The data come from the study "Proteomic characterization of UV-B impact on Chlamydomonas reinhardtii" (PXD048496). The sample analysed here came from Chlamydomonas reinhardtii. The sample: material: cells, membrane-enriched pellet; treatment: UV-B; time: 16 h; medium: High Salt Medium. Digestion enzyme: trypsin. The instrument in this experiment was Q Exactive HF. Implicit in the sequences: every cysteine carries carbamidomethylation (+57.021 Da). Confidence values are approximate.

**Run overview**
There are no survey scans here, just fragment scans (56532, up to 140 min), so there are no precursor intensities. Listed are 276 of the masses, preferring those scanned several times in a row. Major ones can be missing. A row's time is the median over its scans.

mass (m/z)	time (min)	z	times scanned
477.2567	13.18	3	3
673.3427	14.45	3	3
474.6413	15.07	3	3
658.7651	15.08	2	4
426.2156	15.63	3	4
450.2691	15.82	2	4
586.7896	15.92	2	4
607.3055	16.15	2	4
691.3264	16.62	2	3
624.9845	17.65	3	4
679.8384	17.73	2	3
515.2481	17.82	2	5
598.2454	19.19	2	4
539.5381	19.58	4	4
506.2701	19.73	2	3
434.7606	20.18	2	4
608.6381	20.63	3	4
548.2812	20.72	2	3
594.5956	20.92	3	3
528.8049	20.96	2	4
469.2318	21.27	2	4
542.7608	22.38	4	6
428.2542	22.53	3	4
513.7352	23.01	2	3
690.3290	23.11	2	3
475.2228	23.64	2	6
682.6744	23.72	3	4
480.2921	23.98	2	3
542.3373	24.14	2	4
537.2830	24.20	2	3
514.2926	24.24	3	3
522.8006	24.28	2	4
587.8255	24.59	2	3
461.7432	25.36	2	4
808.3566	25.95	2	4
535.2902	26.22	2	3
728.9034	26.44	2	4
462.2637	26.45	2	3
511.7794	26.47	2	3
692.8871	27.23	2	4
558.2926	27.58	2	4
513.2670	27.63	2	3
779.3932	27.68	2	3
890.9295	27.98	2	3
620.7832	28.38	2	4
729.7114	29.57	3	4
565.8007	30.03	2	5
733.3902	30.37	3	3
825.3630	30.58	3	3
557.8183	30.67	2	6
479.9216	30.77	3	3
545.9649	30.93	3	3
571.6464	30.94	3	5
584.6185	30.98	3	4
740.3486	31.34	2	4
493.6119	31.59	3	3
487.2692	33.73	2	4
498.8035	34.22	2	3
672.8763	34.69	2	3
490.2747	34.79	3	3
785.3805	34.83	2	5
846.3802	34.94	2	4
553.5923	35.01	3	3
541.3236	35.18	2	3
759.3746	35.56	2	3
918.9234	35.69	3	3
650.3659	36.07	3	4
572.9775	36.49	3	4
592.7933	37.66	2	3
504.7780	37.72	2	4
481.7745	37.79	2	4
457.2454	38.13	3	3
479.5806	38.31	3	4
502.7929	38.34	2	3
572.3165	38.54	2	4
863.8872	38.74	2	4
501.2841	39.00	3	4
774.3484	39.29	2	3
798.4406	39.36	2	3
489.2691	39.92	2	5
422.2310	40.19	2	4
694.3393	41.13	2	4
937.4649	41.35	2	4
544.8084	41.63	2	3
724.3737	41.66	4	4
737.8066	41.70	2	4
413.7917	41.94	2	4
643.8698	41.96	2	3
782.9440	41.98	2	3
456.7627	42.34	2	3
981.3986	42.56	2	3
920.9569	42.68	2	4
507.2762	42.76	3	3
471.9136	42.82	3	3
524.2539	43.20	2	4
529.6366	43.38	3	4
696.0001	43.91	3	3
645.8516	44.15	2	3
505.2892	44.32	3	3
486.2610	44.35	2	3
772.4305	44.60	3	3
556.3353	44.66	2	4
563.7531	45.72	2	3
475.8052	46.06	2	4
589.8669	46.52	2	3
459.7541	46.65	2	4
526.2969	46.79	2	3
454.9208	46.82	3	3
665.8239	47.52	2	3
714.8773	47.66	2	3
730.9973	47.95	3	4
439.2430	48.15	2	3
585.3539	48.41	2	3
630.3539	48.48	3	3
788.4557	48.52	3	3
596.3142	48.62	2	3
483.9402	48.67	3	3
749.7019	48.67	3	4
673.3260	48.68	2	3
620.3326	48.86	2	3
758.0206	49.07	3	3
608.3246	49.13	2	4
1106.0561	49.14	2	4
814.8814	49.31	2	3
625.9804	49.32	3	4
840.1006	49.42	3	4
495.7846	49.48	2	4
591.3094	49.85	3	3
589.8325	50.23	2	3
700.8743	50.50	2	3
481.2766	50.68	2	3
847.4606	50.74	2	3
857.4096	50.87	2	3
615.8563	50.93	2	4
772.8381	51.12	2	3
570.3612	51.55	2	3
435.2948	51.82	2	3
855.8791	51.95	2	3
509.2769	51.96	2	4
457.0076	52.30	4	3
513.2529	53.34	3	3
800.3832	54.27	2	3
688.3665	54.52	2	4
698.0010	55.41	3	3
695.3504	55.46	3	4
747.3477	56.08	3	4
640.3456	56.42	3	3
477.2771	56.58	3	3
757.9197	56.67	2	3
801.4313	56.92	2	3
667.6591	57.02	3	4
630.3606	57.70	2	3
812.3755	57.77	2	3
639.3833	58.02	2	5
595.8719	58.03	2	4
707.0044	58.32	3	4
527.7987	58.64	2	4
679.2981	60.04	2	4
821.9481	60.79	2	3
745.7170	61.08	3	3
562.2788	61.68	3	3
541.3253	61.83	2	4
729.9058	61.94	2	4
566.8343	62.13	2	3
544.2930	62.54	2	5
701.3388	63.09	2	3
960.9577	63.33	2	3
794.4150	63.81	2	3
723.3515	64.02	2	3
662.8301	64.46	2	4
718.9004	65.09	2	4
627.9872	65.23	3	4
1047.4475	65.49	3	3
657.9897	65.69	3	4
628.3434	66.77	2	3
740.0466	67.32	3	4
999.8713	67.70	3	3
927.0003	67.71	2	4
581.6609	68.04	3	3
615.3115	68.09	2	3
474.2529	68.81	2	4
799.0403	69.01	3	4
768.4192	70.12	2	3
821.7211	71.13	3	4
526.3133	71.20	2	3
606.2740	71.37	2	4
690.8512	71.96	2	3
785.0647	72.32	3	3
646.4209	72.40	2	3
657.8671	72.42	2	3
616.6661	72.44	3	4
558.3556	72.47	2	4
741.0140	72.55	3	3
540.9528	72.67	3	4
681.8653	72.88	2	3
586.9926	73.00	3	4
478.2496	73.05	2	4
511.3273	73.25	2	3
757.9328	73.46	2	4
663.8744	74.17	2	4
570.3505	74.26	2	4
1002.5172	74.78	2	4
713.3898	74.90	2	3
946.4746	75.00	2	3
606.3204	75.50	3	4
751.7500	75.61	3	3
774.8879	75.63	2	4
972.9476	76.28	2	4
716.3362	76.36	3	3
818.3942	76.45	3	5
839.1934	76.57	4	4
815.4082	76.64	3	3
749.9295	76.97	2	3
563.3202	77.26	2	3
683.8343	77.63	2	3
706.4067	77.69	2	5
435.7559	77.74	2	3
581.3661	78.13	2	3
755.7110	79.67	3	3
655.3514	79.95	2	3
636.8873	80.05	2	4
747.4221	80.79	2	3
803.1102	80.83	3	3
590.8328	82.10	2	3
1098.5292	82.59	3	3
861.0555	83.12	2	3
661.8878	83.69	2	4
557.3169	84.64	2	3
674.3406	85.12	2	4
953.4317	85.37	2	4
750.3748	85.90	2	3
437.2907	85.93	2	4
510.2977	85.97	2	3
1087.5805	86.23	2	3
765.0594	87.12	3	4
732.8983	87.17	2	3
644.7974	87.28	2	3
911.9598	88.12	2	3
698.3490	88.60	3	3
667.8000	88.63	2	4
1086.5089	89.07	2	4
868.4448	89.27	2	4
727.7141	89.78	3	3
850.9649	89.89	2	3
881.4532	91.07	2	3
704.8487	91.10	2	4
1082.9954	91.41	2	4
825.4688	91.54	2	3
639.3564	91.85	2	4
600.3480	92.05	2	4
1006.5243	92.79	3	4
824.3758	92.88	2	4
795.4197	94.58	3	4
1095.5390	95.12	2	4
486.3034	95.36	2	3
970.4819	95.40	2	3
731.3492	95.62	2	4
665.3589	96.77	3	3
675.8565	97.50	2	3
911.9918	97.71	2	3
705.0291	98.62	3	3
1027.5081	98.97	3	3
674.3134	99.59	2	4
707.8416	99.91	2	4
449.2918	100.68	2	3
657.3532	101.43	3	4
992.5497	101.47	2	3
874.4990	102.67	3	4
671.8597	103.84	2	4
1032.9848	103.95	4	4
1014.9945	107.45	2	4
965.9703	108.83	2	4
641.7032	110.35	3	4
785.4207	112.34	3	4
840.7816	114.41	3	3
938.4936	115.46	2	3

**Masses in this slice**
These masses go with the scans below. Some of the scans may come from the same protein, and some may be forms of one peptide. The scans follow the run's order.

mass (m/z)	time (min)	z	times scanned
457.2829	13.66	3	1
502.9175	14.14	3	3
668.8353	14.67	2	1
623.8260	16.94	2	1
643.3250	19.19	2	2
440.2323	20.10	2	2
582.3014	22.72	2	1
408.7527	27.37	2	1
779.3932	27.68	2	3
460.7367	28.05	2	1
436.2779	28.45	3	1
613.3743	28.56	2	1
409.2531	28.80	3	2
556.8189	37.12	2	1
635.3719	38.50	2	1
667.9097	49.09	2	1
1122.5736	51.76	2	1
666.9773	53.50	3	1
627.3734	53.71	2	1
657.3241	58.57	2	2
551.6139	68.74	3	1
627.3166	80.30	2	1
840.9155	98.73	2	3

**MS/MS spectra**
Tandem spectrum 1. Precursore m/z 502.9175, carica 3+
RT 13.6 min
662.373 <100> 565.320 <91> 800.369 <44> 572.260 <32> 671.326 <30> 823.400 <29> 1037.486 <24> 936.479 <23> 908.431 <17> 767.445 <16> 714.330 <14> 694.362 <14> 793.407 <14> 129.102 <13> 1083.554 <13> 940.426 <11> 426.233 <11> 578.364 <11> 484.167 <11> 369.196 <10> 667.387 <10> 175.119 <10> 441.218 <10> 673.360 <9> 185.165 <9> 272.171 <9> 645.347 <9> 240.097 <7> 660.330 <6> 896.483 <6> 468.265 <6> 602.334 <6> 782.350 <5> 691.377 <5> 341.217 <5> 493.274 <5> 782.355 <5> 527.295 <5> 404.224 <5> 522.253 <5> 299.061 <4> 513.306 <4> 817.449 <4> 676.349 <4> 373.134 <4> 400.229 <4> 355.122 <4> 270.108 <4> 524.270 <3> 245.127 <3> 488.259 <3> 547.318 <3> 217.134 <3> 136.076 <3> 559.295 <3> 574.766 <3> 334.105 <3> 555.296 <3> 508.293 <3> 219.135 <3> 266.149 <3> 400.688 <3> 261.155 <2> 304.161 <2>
Candidates:
1. IVEQEDMPPVGHR	99%
From: RNA helicase (CHLRE_10g427700v5, A0A2K3D9L7)
Interpreted peaks: 662.373: y6 | 565.320: y5 | 1037.486: y9 | 908.431: y8 | 714.330: b6 | 793.407: y7 | 369.196: y3 | 175.119: y1 | 185.165: a2 | 645.347: y6-NH3 | 468.265: y4 | 373.134: internal QED | 355.122: internal QED-H2O | 488.259: internal PPVGH | 574.766: y10-NH3^2

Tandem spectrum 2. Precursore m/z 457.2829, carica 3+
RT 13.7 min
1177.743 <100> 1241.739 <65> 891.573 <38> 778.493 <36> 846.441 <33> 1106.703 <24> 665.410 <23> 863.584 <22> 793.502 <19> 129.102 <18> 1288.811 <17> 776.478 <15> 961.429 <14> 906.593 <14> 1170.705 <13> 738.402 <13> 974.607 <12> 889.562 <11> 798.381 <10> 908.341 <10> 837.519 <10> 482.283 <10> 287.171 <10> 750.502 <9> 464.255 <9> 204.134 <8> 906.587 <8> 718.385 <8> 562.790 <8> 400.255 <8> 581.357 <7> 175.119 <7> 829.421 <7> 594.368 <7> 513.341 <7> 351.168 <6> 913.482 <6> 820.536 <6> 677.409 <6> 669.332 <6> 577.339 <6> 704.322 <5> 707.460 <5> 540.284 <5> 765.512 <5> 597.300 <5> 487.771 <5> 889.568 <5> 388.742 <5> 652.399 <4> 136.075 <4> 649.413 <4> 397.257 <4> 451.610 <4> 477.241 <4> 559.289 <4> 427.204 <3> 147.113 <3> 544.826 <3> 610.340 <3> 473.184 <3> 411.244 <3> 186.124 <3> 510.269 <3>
Candidates:
1. KALRPGAVILM[+15.9949]GK	99%
From: 60S acidic ribosomal protein P0 (CHLRE_12g520500v5, A8J5Z0)
Interpreted peaks: 1177.743: y12-CH4SO | 1241.739: y12 | 1106.703: y11-CH4SO | 793.502: b8 | 129.102: y1-H2O | 776.478: b8-NH3 | 1170.705: y11 | 889.562: b9-NH3 | 837.519: y9-CH4SO | 287.171: y3-CH4SO | 464.255: y4 | 204.134: y2 | 906.587: b9 | 400.255: y4-CH4SO | 513.341: y5-CH4SO | 351.168: y3 | 677.409: b7-NH3 | 577.339: y5 | 765.512: a8 | 388.742: b8-NH3^2 | 397.257: b8^2 | 451.610: parent-NH3^3 | 147.113: y1 | 186.124: y2-H2O

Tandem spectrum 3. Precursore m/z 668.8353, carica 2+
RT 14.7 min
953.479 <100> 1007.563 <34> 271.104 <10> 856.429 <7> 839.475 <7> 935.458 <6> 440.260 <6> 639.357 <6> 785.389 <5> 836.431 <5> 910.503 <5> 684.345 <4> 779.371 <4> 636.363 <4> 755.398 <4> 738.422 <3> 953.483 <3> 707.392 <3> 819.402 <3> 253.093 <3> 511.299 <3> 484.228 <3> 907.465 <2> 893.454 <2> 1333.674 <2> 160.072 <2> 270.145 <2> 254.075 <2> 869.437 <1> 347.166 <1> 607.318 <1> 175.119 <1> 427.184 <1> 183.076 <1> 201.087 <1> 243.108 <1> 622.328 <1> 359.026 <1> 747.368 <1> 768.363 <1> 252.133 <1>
Candidates:
1. [+27.9949]-NQLPATSIHGDR	85%
2. none of these	15%
From: RNA helicase (CHLRE_10g427700v5, A0A2K3D9L7)
Interpreted peaks: 953.479: y9 | 271.104: b2 | 856.429: y8 | 935.458: y9-H2O | 785.389: y7 | 684.345: y6 | 253.093: b2-H2O | 484.228: y4 | 270.145: internal PAT | 254.075: b2-NH3 | 347.166: y3 | 607.318: internal PATSIH | 175.119: y1 | 243.108: a2 | 768.363: y7-NH3 | 252.133: internal PAT-H2O

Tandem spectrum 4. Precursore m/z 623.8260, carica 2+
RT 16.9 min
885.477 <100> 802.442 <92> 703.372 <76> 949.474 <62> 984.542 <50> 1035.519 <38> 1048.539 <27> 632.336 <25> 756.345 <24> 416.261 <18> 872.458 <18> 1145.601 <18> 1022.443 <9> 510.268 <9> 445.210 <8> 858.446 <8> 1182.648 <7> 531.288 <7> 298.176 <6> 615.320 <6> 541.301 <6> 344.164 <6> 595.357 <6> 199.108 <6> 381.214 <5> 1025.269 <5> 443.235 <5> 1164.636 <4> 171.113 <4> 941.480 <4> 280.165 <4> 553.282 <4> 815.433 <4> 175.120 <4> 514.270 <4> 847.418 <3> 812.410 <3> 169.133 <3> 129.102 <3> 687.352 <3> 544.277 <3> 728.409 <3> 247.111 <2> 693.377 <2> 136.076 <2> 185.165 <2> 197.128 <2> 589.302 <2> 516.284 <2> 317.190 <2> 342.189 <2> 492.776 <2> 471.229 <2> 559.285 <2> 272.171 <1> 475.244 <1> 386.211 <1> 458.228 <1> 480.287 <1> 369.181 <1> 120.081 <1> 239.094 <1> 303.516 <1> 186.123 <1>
Candidates:
1. TPVM[+15.9949]VATDVAAR	99%
From: RNA helicase (CHLRE_10g427700v5, A0A2K3D9L7)
Interpreted peaks: 885.477: y9-CH4SO | 802.442: y8 | 703.372: y7 | 949.474: y9 | 984.542: y10-CH4SO | 1048.539: y10 | 632.336: y6 | 416.261: y4 | 1145.601: y11 | 445.210: b4 | 531.288: y5 | 298.176: b3 | 615.320: b6 | 344.164: internal PVM[+15.9949] | 199.108: b2 | 381.214: b4-CH4SO | 443.235: internal PVM[+15.9949]V | 171.113: a2 | 280.165: b3-H2O | 175.120: y1 | 514.270: y5-NH3 | 169.133: internal PV-CO | 544.277: b5 | 247.111: internal VM[+15.9949] | 197.128: internal PV | 516.284: a5 | 317.190: y3 | 475.244: y9^2

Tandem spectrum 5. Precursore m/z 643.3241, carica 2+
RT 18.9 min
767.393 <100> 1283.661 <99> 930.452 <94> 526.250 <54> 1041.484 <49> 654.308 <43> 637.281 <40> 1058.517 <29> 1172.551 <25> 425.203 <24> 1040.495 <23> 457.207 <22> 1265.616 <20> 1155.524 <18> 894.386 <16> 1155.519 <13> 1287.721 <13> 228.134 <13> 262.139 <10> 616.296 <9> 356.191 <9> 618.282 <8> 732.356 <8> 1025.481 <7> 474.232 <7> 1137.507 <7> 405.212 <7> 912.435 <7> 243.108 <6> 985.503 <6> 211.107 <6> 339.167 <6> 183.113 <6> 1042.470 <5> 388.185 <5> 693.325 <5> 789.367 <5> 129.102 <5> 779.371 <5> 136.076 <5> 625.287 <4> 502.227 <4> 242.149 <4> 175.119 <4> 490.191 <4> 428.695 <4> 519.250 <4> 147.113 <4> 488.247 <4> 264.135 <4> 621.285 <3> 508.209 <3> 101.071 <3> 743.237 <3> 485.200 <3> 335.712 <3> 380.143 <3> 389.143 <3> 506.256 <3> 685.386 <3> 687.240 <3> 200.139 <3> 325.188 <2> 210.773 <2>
Candidates:
1. LNQYLQTYDK	99%
From: 60S acidic ribosomal protein P0 (CHLRE_12g520500v5, A8J5Z0)
Interpreted peaks: 767.393: y6 | 930.452: y7 | 526.250: y4 | 1041.484: y8-NH3 | 654.308: y5 | 637.281: y5-NH3 | 1058.517: y8 | 1172.551: y9 | 425.203: y3 | 1040.495: y8-H2O | 1155.524: y9-NH3 | 228.134: b2 | 262.139: y2 | 356.191: b3 | 405.212: internal QYL | 912.435: y7-H2O | 243.108: internal NQ | 211.107: b2-NH3 | 339.167: b3-NH3 | 129.102: y1-H2O | 136.076: immonium Y | 502.227: b4-NH3 | 242.149: internal LQ | 519.250: b4 | 147.113: y1 | 101.071: immonium Q | 380.143: internal TYD | 506.256: internal YLQT | 200.139: a2

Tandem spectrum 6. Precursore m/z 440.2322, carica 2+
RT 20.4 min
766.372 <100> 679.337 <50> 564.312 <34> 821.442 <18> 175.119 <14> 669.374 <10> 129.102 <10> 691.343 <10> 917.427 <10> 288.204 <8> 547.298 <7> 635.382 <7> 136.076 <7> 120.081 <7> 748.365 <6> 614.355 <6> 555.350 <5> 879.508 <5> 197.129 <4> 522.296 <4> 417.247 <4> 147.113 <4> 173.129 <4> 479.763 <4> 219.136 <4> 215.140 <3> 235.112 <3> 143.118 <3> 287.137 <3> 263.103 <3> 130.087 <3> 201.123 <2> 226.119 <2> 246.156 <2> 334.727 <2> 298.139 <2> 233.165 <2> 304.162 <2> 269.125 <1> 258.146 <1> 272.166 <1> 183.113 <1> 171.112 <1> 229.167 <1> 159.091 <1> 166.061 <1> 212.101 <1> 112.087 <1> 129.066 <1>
Candidates:
1. LSDFIER	99%
From: RNA helicase (CHLRE_10g427700v5, A0A2K3D9L7)
Interpreted peaks: 766.372: y6 | 679.337: y5 | 564.312: y4 | 175.119: y1 | 120.081: immonium F | 748.365: y6-H2O | 417.247: y3 | 173.129: a2 | 287.137: y2-NH3 | 263.103: internal DF | 201.123: b2 | 298.139: b3-H2O | 304.162: y2 | 183.113: b2-H2O | 112.087: immonium R-NH3

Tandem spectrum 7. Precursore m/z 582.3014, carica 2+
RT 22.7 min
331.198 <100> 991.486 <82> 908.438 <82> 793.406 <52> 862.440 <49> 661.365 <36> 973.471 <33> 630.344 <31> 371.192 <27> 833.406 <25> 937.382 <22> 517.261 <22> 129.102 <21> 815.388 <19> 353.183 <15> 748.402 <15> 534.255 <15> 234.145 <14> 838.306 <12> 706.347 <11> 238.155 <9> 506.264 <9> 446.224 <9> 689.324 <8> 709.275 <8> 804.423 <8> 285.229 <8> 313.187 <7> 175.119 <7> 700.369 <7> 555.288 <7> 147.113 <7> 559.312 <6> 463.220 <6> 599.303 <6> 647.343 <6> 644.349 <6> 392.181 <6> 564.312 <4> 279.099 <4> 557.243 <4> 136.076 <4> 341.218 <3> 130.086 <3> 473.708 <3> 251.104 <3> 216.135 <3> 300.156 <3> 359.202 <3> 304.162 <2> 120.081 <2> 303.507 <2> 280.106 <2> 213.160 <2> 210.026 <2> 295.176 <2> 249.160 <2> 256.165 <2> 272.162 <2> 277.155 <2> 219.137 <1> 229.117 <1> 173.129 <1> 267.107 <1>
Candidates:
1. [+27.9949]-VKDYLADPSK	90%
From: 60S acidic ribosomal protein P0 (CHLRE_12g520500v5, A8J5Z0)
Interpreted peaks: 331.198: y3 | 908.438: y8 | 793.406: y7 | 630.344: y6 | 371.192: b3 | 833.406: b7 | 517.261: y5 | 129.102: y1-H2O | 815.388: b7-H2O | 353.183: b3-H2O | 534.255: b4 | 234.145: y2 | 238.155: b2-H2O | 506.264: a4 | 446.224: y4 | 313.187: y3-H2O | 700.369: b6-H2O | 147.113: y1 | 463.220: internal DYLA | 647.343: b5 | 392.181: internal DYL | 279.099: internal DY | 136.076: immonium Y | 130.086: y1-NH3 | 251.104: internal DY-CO | 216.135: y2-H2O | 300.156: internal LAD | 249.160: internal YL-CO | 256.165: b2 | 277.155: internal YL

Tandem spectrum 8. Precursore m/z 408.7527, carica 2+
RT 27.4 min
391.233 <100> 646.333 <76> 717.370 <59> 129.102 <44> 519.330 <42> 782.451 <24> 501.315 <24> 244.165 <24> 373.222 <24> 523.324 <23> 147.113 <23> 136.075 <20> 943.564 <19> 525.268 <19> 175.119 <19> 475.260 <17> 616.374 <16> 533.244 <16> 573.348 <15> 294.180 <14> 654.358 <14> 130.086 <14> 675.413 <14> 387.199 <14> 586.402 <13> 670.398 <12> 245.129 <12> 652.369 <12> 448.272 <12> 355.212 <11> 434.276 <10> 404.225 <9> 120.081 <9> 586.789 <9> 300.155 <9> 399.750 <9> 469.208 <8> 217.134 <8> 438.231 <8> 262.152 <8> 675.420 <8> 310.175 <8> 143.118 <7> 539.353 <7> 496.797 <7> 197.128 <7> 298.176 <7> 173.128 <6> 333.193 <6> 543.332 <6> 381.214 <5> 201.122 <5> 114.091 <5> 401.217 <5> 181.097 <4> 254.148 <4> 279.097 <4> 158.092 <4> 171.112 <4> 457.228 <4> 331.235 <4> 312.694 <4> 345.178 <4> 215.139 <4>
Candidates:
1. [+27.9949]-LGVKPFK	90%
From: 60S acidic ribosomal protein P0 (CHLRE_12g520500v5, A8J5Z0)
Interpreted peaks: 391.233: y3 | 129.102: y1-H2O | 519.330: y4 | 501.315: y4-H2O | 373.222: y3-H2O | 523.324: b5 | 147.113: y1 | 294.180: y2 | 130.086: y1-NH3 | 670.398: b6 | 120.081: immonium F | 399.750: parent-H2O^2 | 675.420: y6 | 298.176: b3 | 114.091: a1 | 181.097: b2-H2O | 171.112: a2

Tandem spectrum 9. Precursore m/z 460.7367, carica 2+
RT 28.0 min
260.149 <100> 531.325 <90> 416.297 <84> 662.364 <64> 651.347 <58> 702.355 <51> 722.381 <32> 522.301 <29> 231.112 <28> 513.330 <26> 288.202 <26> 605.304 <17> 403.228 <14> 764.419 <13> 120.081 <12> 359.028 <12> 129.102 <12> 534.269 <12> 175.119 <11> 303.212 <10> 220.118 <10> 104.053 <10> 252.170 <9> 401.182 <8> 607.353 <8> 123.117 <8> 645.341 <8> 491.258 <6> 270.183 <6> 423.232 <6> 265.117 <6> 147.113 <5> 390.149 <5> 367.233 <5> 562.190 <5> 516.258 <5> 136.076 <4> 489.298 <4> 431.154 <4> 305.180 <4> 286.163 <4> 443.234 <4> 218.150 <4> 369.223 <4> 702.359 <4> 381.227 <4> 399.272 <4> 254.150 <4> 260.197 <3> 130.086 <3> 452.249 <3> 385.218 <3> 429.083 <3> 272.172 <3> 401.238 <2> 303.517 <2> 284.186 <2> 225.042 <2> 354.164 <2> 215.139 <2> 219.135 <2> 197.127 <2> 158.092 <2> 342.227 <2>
Candidates:
1. [-17.0265]-QFMDIRK	99%
From: 60S acidic ribosomal protein P0 (CHLRE_12g520500v5, A8J5Z0)
Interpreted peaks: 531.325: y4 | 416.297: y3 | 662.364: y5 | 231.112: a2 | 120.081: immonium F | 129.102: y1-H2O | 303.212: y2 | 104.053: immonium M | 645.341: y5-NH3 | 147.113: y1 | 390.149: b3 | 516.258: internal MDIR | 399.272: y3-NH3 | 130.086: y1-NH3 | 385.218: internal DIR

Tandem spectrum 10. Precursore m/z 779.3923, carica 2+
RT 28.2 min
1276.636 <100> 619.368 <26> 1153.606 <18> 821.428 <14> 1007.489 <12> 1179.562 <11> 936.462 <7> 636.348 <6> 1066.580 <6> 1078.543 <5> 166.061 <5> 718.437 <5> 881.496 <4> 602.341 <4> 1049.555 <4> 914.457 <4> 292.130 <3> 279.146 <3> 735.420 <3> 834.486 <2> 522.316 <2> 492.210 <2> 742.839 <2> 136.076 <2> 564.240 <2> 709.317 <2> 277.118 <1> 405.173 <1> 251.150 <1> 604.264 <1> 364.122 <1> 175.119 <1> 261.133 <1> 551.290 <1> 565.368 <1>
Candidates:
1. [+42.0106]-AYQSGQYVPPHLR	99%
From: RNA helicase (CHLRE_10g427700v5, A0A2K3D9L7)
Interpreted peaks: 619.368: y5 | 1153.606: y10 | 1066.580: y9 | 718.437: y6 | 881.496: y7 | 602.341: y5-NH3 | 1049.555: y9-NH3 | 522.316: y4 | 492.210: b4 | 136.076: immonium Y | 277.118: b2 | 405.173: b3 | 175.119: y1

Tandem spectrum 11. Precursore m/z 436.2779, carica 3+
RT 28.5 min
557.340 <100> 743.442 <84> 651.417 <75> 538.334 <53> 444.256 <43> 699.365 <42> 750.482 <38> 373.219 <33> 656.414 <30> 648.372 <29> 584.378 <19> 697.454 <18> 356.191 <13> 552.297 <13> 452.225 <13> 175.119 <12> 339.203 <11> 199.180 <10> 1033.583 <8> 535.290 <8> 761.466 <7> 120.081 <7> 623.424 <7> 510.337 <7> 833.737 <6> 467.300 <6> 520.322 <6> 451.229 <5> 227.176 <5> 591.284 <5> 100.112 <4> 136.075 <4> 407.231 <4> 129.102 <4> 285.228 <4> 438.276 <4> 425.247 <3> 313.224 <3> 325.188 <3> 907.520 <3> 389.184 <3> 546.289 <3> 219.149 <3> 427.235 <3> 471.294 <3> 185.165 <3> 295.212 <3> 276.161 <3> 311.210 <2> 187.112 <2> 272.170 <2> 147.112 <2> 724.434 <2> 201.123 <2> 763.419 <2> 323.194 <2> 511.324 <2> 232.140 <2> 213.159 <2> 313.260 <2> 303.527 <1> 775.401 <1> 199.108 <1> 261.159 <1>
Candidates:
1. KALPGALVLAPTR	99%
From: RNA helicase (CHLRE_10g427700v5, A0A2K3D9L7)
Interpreted peaks: 557.340: y5 | 651.417: b7 | 538.334: b6 | 444.256: y4 | 750.482: b8 | 373.219: y3 | 656.414: y6 | 356.191: y3-NH3 | 175.119: y1 | 339.203: internal ALPG | 623.424: a7 | 510.337: a6 | 467.300: b5 | 520.322: b6-H2O | 285.228: a3 | 313.224: b3 | 427.235: y4-NH3 | 185.165: internal LV-CO | 295.212: b3-H2O | 276.161: y2 | 187.112: y3^2 | 213.159: internal LV | 199.108: internal PT | 261.159: b6-NH3^2

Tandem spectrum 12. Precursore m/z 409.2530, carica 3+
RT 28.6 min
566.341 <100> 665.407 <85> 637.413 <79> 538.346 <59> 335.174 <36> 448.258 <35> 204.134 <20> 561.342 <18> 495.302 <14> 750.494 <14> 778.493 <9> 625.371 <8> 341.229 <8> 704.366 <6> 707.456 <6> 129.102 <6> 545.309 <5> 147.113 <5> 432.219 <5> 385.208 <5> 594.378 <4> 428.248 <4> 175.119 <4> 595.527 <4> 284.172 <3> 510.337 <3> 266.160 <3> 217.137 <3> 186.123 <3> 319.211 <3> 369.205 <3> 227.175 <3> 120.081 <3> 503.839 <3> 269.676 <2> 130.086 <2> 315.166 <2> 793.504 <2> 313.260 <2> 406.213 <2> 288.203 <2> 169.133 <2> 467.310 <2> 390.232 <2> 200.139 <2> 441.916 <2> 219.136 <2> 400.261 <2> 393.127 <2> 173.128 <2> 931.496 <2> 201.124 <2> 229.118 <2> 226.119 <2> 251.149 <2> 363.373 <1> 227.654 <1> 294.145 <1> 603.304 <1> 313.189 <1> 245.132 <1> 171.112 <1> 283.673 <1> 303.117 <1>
Candidates:
1. ALRPGAVILMGK	99%
From: 60S acidic ribosomal protein P0 (CHLRE_12g520500v5, A8J5Z0)
Interpreted peaks: 566.341: b6 | 665.407: b7 | 637.413: a7 | 538.346: a6 | 335.174: y3 | 448.258: y4 | 204.134: y2 | 561.342: y5 | 495.302: b5 | 750.494: a8 | 778.493: b8 | 341.229: b3 | 129.102: y1-H2O | 147.113: y1 | 217.137: internal LM-CO | 186.123: y2-H2O | 227.175: internal IL | 130.086: y1-NH3 | 467.310: a5 | 226.119: internal PGA | 245.132: internal LM | 171.112: internal AV | 283.673: b6^2

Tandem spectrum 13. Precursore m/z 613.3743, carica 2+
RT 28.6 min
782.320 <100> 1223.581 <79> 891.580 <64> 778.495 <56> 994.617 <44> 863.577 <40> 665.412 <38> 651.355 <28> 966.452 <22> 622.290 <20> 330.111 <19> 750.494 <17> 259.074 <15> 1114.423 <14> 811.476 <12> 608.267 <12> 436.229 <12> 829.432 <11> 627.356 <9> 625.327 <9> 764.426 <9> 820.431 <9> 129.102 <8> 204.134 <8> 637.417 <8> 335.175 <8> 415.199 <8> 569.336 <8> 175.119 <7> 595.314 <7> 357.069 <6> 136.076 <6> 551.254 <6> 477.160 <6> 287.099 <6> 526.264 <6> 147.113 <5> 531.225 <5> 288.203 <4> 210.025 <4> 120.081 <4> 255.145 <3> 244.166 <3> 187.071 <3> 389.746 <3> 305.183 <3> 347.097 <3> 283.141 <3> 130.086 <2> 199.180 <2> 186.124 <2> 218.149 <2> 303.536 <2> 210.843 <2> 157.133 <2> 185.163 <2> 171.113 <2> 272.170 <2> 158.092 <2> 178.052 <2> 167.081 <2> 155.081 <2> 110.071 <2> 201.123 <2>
Same neutral mass as scan 12, at another charge and at about the same time. Recurring here: scan 12's b7, b8, y1, y2 and y3.
Candidates:
1. ALRPGAVILMGK	90%
From: 60S acidic ribosomal protein P0 (CHLRE_12g520500v5, A8J5Z0)
Interpreted peaks: 891.580: b9 | 778.495: b8 | 863.577: a9 | 665.412: b7 | 750.494: a8 | 129.102: y1-H2O | 204.134: y2 | 637.417: a7 | 335.175: y3 | 147.113: y1 | 389.746: b8^2 | 130.086: y1-NH3 | 186.124: y2-H2O | 157.133: a2

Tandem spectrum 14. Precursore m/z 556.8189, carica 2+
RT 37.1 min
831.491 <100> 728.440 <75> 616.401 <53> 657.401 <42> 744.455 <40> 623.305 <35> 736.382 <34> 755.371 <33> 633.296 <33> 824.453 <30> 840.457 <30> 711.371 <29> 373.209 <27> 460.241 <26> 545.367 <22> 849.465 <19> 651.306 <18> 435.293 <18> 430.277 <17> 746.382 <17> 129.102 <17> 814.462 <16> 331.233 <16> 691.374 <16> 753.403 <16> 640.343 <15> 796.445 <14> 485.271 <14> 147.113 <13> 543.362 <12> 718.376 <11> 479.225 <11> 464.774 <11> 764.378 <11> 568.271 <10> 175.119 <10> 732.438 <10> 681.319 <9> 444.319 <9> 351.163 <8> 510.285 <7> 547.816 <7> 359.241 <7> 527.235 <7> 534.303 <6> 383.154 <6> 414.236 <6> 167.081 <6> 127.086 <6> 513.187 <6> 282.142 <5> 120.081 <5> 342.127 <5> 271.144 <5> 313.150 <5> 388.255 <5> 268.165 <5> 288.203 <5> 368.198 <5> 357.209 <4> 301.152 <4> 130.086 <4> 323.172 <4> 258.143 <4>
Candidates:
1. [+27.9949]-VGPSQATLLAK	90%
From: 60S acidic ribosomal protein P0 (CHLRE_12g520500v5, A8J5Z0)
Interpreted peaks: 831.491: y8 | 616.401: y6 | 744.455: y7 | 545.367: y5 | 651.306: b7-H2O | 129.102: y1-H2O | 814.462: y8-NH3 | 331.233: y3 | 147.113: y1 | 479.225: b5-H2O | 464.774: y9^2 | 568.271: b6 | 444.319: y4 | 351.163: b4-H2O | 547.816: parent-H2O^2 | 414.236: internal QATL | 167.081: b2-H2O | 282.142: b3 | 313.150: internal PSQ | 301.152: internal QAT | 130.086: y1-NH3

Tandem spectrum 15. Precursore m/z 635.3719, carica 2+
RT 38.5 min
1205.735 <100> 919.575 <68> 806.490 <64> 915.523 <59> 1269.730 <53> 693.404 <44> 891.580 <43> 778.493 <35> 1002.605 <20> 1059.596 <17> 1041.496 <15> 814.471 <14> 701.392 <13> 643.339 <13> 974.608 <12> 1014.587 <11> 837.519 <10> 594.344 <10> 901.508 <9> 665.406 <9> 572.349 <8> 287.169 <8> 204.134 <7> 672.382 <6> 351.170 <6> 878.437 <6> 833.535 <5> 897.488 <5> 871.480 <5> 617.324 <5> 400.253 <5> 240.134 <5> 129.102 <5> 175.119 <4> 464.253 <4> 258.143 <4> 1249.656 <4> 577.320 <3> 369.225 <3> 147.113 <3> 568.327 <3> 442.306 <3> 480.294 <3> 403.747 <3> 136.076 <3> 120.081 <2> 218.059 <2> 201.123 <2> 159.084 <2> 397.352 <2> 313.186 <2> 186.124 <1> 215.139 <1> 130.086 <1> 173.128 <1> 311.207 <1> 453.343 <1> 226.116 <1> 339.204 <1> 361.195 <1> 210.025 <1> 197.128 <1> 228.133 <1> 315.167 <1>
Relative to scan 2, the neutral mass is about 100.10 Da lighter. Shared peaks include that scan's y1, y2, y3 and y4. Shifted by that mass: scan 2's b8 to 693.404 (b7 here), b9 to 806.490 (b8 here).
Candidates:
1. [+27.9949]-ALRPGAVILM[+15.9949]GK	65%
2. none of these	35%
From: 60S acidic ribosomal protein P0 (CHLRE_12g520500v5, A8J5Z0), if the peptide is right
Interpreted peaks: 919.575: b9 | 806.490: b8 | 1269.730: parent | 693.404: b7 | 891.580: a9 | 778.493: a8 | 1002.605: b10-CH4SO | 837.519: y9-CH4SO | 901.508: y9 | 665.406: a7 | 287.169: y3-CH4SO | 204.134: y2 | 351.170: y3 | 400.253: y4-CH4SO | 129.102: y1-H2O | 464.253: y4 | 369.225: b3 | 147.113: y1 | 403.747: b8^2 | 186.124: y2-H2O | 130.086: y1-NH3 | 226.116: internal PGA | 228.133: internal GAV

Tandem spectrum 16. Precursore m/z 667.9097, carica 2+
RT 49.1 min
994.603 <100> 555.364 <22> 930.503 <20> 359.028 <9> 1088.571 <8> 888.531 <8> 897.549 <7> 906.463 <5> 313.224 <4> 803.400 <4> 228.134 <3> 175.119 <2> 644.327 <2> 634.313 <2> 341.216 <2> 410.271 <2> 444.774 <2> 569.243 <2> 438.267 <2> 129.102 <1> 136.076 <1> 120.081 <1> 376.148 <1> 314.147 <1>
Candidates: no confident match

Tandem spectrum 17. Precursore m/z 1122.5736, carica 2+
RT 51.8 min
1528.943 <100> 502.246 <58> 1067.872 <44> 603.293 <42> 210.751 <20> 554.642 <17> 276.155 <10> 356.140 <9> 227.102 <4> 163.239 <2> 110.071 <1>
Candidates:
1. VGSSTDLIVQHIEYVTPEEK	60%
2. none of these	40%
From: RNA helicase (CHLRE_10g427700v5, A0A2K3D9L7), if the peptide is right
Interpreted peaks: 502.246: y4 | 603.293: y5 | 276.155: y2 | 110.071: immonium H

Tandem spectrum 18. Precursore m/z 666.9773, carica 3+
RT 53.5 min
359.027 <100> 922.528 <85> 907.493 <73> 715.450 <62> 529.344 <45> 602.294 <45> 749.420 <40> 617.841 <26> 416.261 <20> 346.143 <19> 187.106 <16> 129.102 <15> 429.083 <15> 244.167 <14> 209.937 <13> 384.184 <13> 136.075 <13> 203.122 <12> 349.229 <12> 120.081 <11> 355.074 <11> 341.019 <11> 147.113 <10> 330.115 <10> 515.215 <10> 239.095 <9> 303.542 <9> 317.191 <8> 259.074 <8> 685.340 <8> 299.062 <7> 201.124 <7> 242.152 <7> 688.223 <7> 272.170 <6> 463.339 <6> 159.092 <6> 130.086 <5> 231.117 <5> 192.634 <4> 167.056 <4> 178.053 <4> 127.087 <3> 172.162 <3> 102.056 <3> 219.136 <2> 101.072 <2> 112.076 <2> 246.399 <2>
Candidates:
1. VMDITDEDM[+15.9949]M[+15.9949]ASVIAGIR	90%
From: 60S acidic ribosomal protein P0 (CHLRE_12g520500v5, A8J5Z0)
Interpreted peaks: 715.450: y7 | 529.344: y5 | 416.261: y4 | 346.143: b3 | 203.122: a2 | 231.117: b2 | 102.056: immonium E

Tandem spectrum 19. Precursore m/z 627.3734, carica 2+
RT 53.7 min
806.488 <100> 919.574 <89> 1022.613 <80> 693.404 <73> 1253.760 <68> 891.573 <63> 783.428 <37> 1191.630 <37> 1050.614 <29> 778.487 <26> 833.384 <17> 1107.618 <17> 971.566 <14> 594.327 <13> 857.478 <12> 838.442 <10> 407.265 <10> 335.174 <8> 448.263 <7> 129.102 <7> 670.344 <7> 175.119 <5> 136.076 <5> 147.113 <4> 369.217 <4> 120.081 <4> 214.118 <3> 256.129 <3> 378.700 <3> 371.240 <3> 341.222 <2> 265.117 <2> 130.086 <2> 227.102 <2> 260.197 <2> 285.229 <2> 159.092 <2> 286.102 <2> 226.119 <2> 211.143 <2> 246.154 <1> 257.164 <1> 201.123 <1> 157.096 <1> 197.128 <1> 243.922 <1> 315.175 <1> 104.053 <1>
Candidates:
1. [+27.9949]-ALRPGAVILMGK	30%
2. none of these	70%
From: 60S acidic ribosomal protein P0 (CHLRE_12g520500v5, A8J5Z0), if the peptide is right
Interpreted peaks: 806.488: b8 | 919.574: b9 | 1022.613: a10 | 693.404: b7 | 891.573: a9 | 1050.614: b10 | 335.174: y3 | 448.263: y4 | 129.102: y1-H2O | 147.113: y1 | 130.086: y1-NH3 | 226.119: internal PGA | 104.053: immonium M

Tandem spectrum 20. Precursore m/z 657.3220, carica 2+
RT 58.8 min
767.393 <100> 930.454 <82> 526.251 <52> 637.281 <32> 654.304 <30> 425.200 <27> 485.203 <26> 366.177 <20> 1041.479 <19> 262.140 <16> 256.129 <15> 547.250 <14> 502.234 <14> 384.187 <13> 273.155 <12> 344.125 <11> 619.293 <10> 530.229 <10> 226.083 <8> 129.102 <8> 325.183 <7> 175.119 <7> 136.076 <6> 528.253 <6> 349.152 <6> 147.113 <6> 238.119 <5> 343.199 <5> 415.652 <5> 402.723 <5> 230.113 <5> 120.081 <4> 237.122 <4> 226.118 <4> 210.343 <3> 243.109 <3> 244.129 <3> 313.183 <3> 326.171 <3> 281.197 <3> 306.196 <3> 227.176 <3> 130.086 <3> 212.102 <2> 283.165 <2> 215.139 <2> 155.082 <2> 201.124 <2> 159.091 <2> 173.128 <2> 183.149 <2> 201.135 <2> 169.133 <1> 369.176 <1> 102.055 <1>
Against scan 5, this peptide measures about 28.00 Da heavier. Recurring here: scan 5's y1, y2, y3, y4, y5, y6 and y7. Moved by the same mass: that scan's b2 to 256.129, b3 to 384.187, b4 to 547.250.
Candidates:
1. [+27.9949]-LNQYLQTYDK	85%
2. none of these	15%
From: 60S acidic ribosomal protein P0 (CHLRE_12g520500v5, A8J5Z0)
Interpreted peaks: 767.393: y6 | 930.454: y7 | 526.251: y4 | 637.281: y5-NH3 | 654.304: y5 | 425.200: y3 | 366.177: b3-H2O | 1041.479: y8-NH3 | 262.140: y2 | 256.129: b2 | 547.250: b4 | 384.187: b3 | 530.229: b4-NH3 | 129.102: y1-H2O | 136.076: immonium Y | 147.113: y1 | 238.119: b2-H2O | 343.199: internal LQT | 230.113: internal QT | 243.109: internal NQ | 244.129: y2-H2O | 130.086: y1-NH3 | 212.102: internal QT-H2O

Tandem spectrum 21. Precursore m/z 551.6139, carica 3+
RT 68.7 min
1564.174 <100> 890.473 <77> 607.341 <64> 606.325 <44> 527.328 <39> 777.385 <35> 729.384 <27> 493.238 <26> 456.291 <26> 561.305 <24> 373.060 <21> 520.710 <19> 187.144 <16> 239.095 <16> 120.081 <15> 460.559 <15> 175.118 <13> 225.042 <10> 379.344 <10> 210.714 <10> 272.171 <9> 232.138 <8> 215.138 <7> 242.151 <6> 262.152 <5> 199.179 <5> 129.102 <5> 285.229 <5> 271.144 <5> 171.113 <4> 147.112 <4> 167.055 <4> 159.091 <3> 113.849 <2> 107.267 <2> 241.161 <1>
Candidates:
1. GLATAFFTDSDAPLAR	90%
From: RNA helicase (CHLRE_10g427700v5, A0A2K3D9L7)
Interpreted peaks: 527.328: y5 | 729.384: y7 | 456.291: y4 | 561.305: b6 | 120.081: immonium F | 175.118: y1 | 242.151: b3 | 171.113: b2

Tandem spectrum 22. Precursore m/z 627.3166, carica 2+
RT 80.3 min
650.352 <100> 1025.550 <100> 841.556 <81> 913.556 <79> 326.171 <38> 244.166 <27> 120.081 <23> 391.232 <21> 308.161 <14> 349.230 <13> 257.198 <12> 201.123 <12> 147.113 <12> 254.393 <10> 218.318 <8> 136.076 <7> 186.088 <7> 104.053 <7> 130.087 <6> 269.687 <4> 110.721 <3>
Candidates:
1. [-17.0265]-QTLMFSATFPK	99%
From: RNA helicase (CHLRE_10g427700v5, A0A2K3D9L7)
Interpreted peaks: 650.352: y6 | 326.171: b3 | 244.166: y2 | 120.081: immonium F | 391.232: y3 | 308.161: b3-H2O | 147.113: y1 | 104.053: immonium M | 130.087: y1-NH3

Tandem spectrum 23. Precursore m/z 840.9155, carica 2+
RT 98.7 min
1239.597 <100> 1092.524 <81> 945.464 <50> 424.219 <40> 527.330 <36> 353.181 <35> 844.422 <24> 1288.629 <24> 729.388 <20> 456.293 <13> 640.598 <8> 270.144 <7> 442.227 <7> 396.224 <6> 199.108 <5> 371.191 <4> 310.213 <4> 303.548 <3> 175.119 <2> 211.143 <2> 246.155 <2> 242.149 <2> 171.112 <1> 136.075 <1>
Relative to scan 21, this peptide measures about 28.00 Da heavier. Recurring here: scan 21's y1, y4, y5 and y7. Moved by the same mass: scan 21's b2 to 199.108, b3 to 270.144.
Candidates:
1. [+27.9949]-GLATAFFTDSDAPLAR	85%
2. none of these	15%
From: RNA helicase (CHLRE_10g427700v5, A0A2K3D9L7)
Interpreted peaks: 1239.597: y11 | 1092.524: y10 | 945.464: y9 | 424.219: b5-H2O | 527.330: y5 | 353.181: b4-H2O | 844.422: y8 | 729.388: y7 | 456.293: y4 | 270.144: b3 | 442.227: b5 | 199.108: b2 | 371.191: b4 | 175.119: y1 | 211.143: internal PL | 246.155: y2 | 242.149: a3 | 171.112: a2

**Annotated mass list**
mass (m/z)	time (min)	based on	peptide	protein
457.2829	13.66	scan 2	KALRPGAVILM[+15.9949]GK	60S acidic ribosomal protein P0 (A8J5Z0)
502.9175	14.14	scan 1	IVEQEDMPPVGHR	RNA helicase (A0A2K3D9L7)
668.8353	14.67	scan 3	[+27.9949]-NQLPATSIHGDR	RNA helicase (A0A2K3D9L7)
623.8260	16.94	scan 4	TPVM[+15.9949]VATDVAAR	RNA helicase (A0A2K3D9L7)
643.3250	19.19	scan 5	LNQYLQTYDK	60S acidic ribosomal protein P0 (A8J5Z0)
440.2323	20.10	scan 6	LSDFIER	RNA helicase (A0A2K3D9L7)
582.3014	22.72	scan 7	[+27.9949]-VKDYLADPSK	60S acidic ribosomal protein P0 (A8J5Z0)
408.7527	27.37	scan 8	[+27.9949]-LGVKPFK	60S acidic ribosomal protein P0 (A8J5Z0)
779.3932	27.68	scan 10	[+42.0106]-AYQSGQYVPPHLR	RNA helicase (A0A2K3D9L7)
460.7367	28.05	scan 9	[-17.0265]-QFMDIRK	60S acidic ribosomal protein P0 (A8J5Z0)
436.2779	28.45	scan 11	KALPGALVLAPTR	RNA helicase (A0A2K3D9L7)
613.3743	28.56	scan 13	ALRPGAVILMGK	60S acidic ribosomal protein P0 (A8J5Z0)
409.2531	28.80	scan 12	ALRPGAVILMGK	60S acidic ribosomal protein P0 (A8J5Z0)
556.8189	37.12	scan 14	[+27.9949]-VGPSQATLLAK	60S acidic ribosomal protein P0 (A8J5Z0)
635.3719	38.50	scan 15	[+27.9949]-ALRPGAVILM[+15.9949]GK (uncertain)	60S acidic ribosomal protein P0 (A8J5Z0), if the peptide is right
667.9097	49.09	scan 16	unlabelled	-
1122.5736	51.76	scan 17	VGSSTDLIVQHIEYVTPEEK (uncertain)	RNA helicase (A0A2K3D9L7), if the peptide is right
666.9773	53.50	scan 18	VMDITDEDM[+15.9949]M[+15.9949]ASVIAGIR	60S acidic ribosomal protein P0 (A8J5Z0)
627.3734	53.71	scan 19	[+27.9949]-ALRPGAVILMGK (only a guess)	60S acidic ribosomal protein P0 (A8J5Z0), if the peptide is right
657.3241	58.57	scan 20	[+27.9949]-LNQYLQTYDK	60S acidic ribosomal protein P0 (A8J5Z0)
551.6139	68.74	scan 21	GLATAFFTDSDAPLAR	RNA helicase (A0A2K3D9L7)
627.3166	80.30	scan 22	[-17.0265]-QTLMFSATFPK	RNA helicase (A0A2K3D9L7)
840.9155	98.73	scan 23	[+27.9949]-GLATAFFTDSDAPLAR	RNA helicase (A0A2K3D9L7)

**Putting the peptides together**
- Scans 1, 3, 4, 6, 10, 11, 21, 22 and 23: 8 peptides of RNA helicase (CHLRE_10g427700v5, A0A2K3D9L7). These scans cover residues 2-14, 238-250, 301-307, 338-361, 437-448, 465-476 and 512-527 of its 646 residues. Scan 17 may belong here too.
- Scans 2, 5, 7, 8, 9, 12, 13, 14, 18 and 20: 8 peptides of 60S acidic ribosomal protein P0 (CHLRE_12g520500v5, A8J5Z0). These scans cover residues 18-27, 40-58, 175-192, 211-228 and 273-282 of its 320 residues. Scans 15 and 19 may belong here too.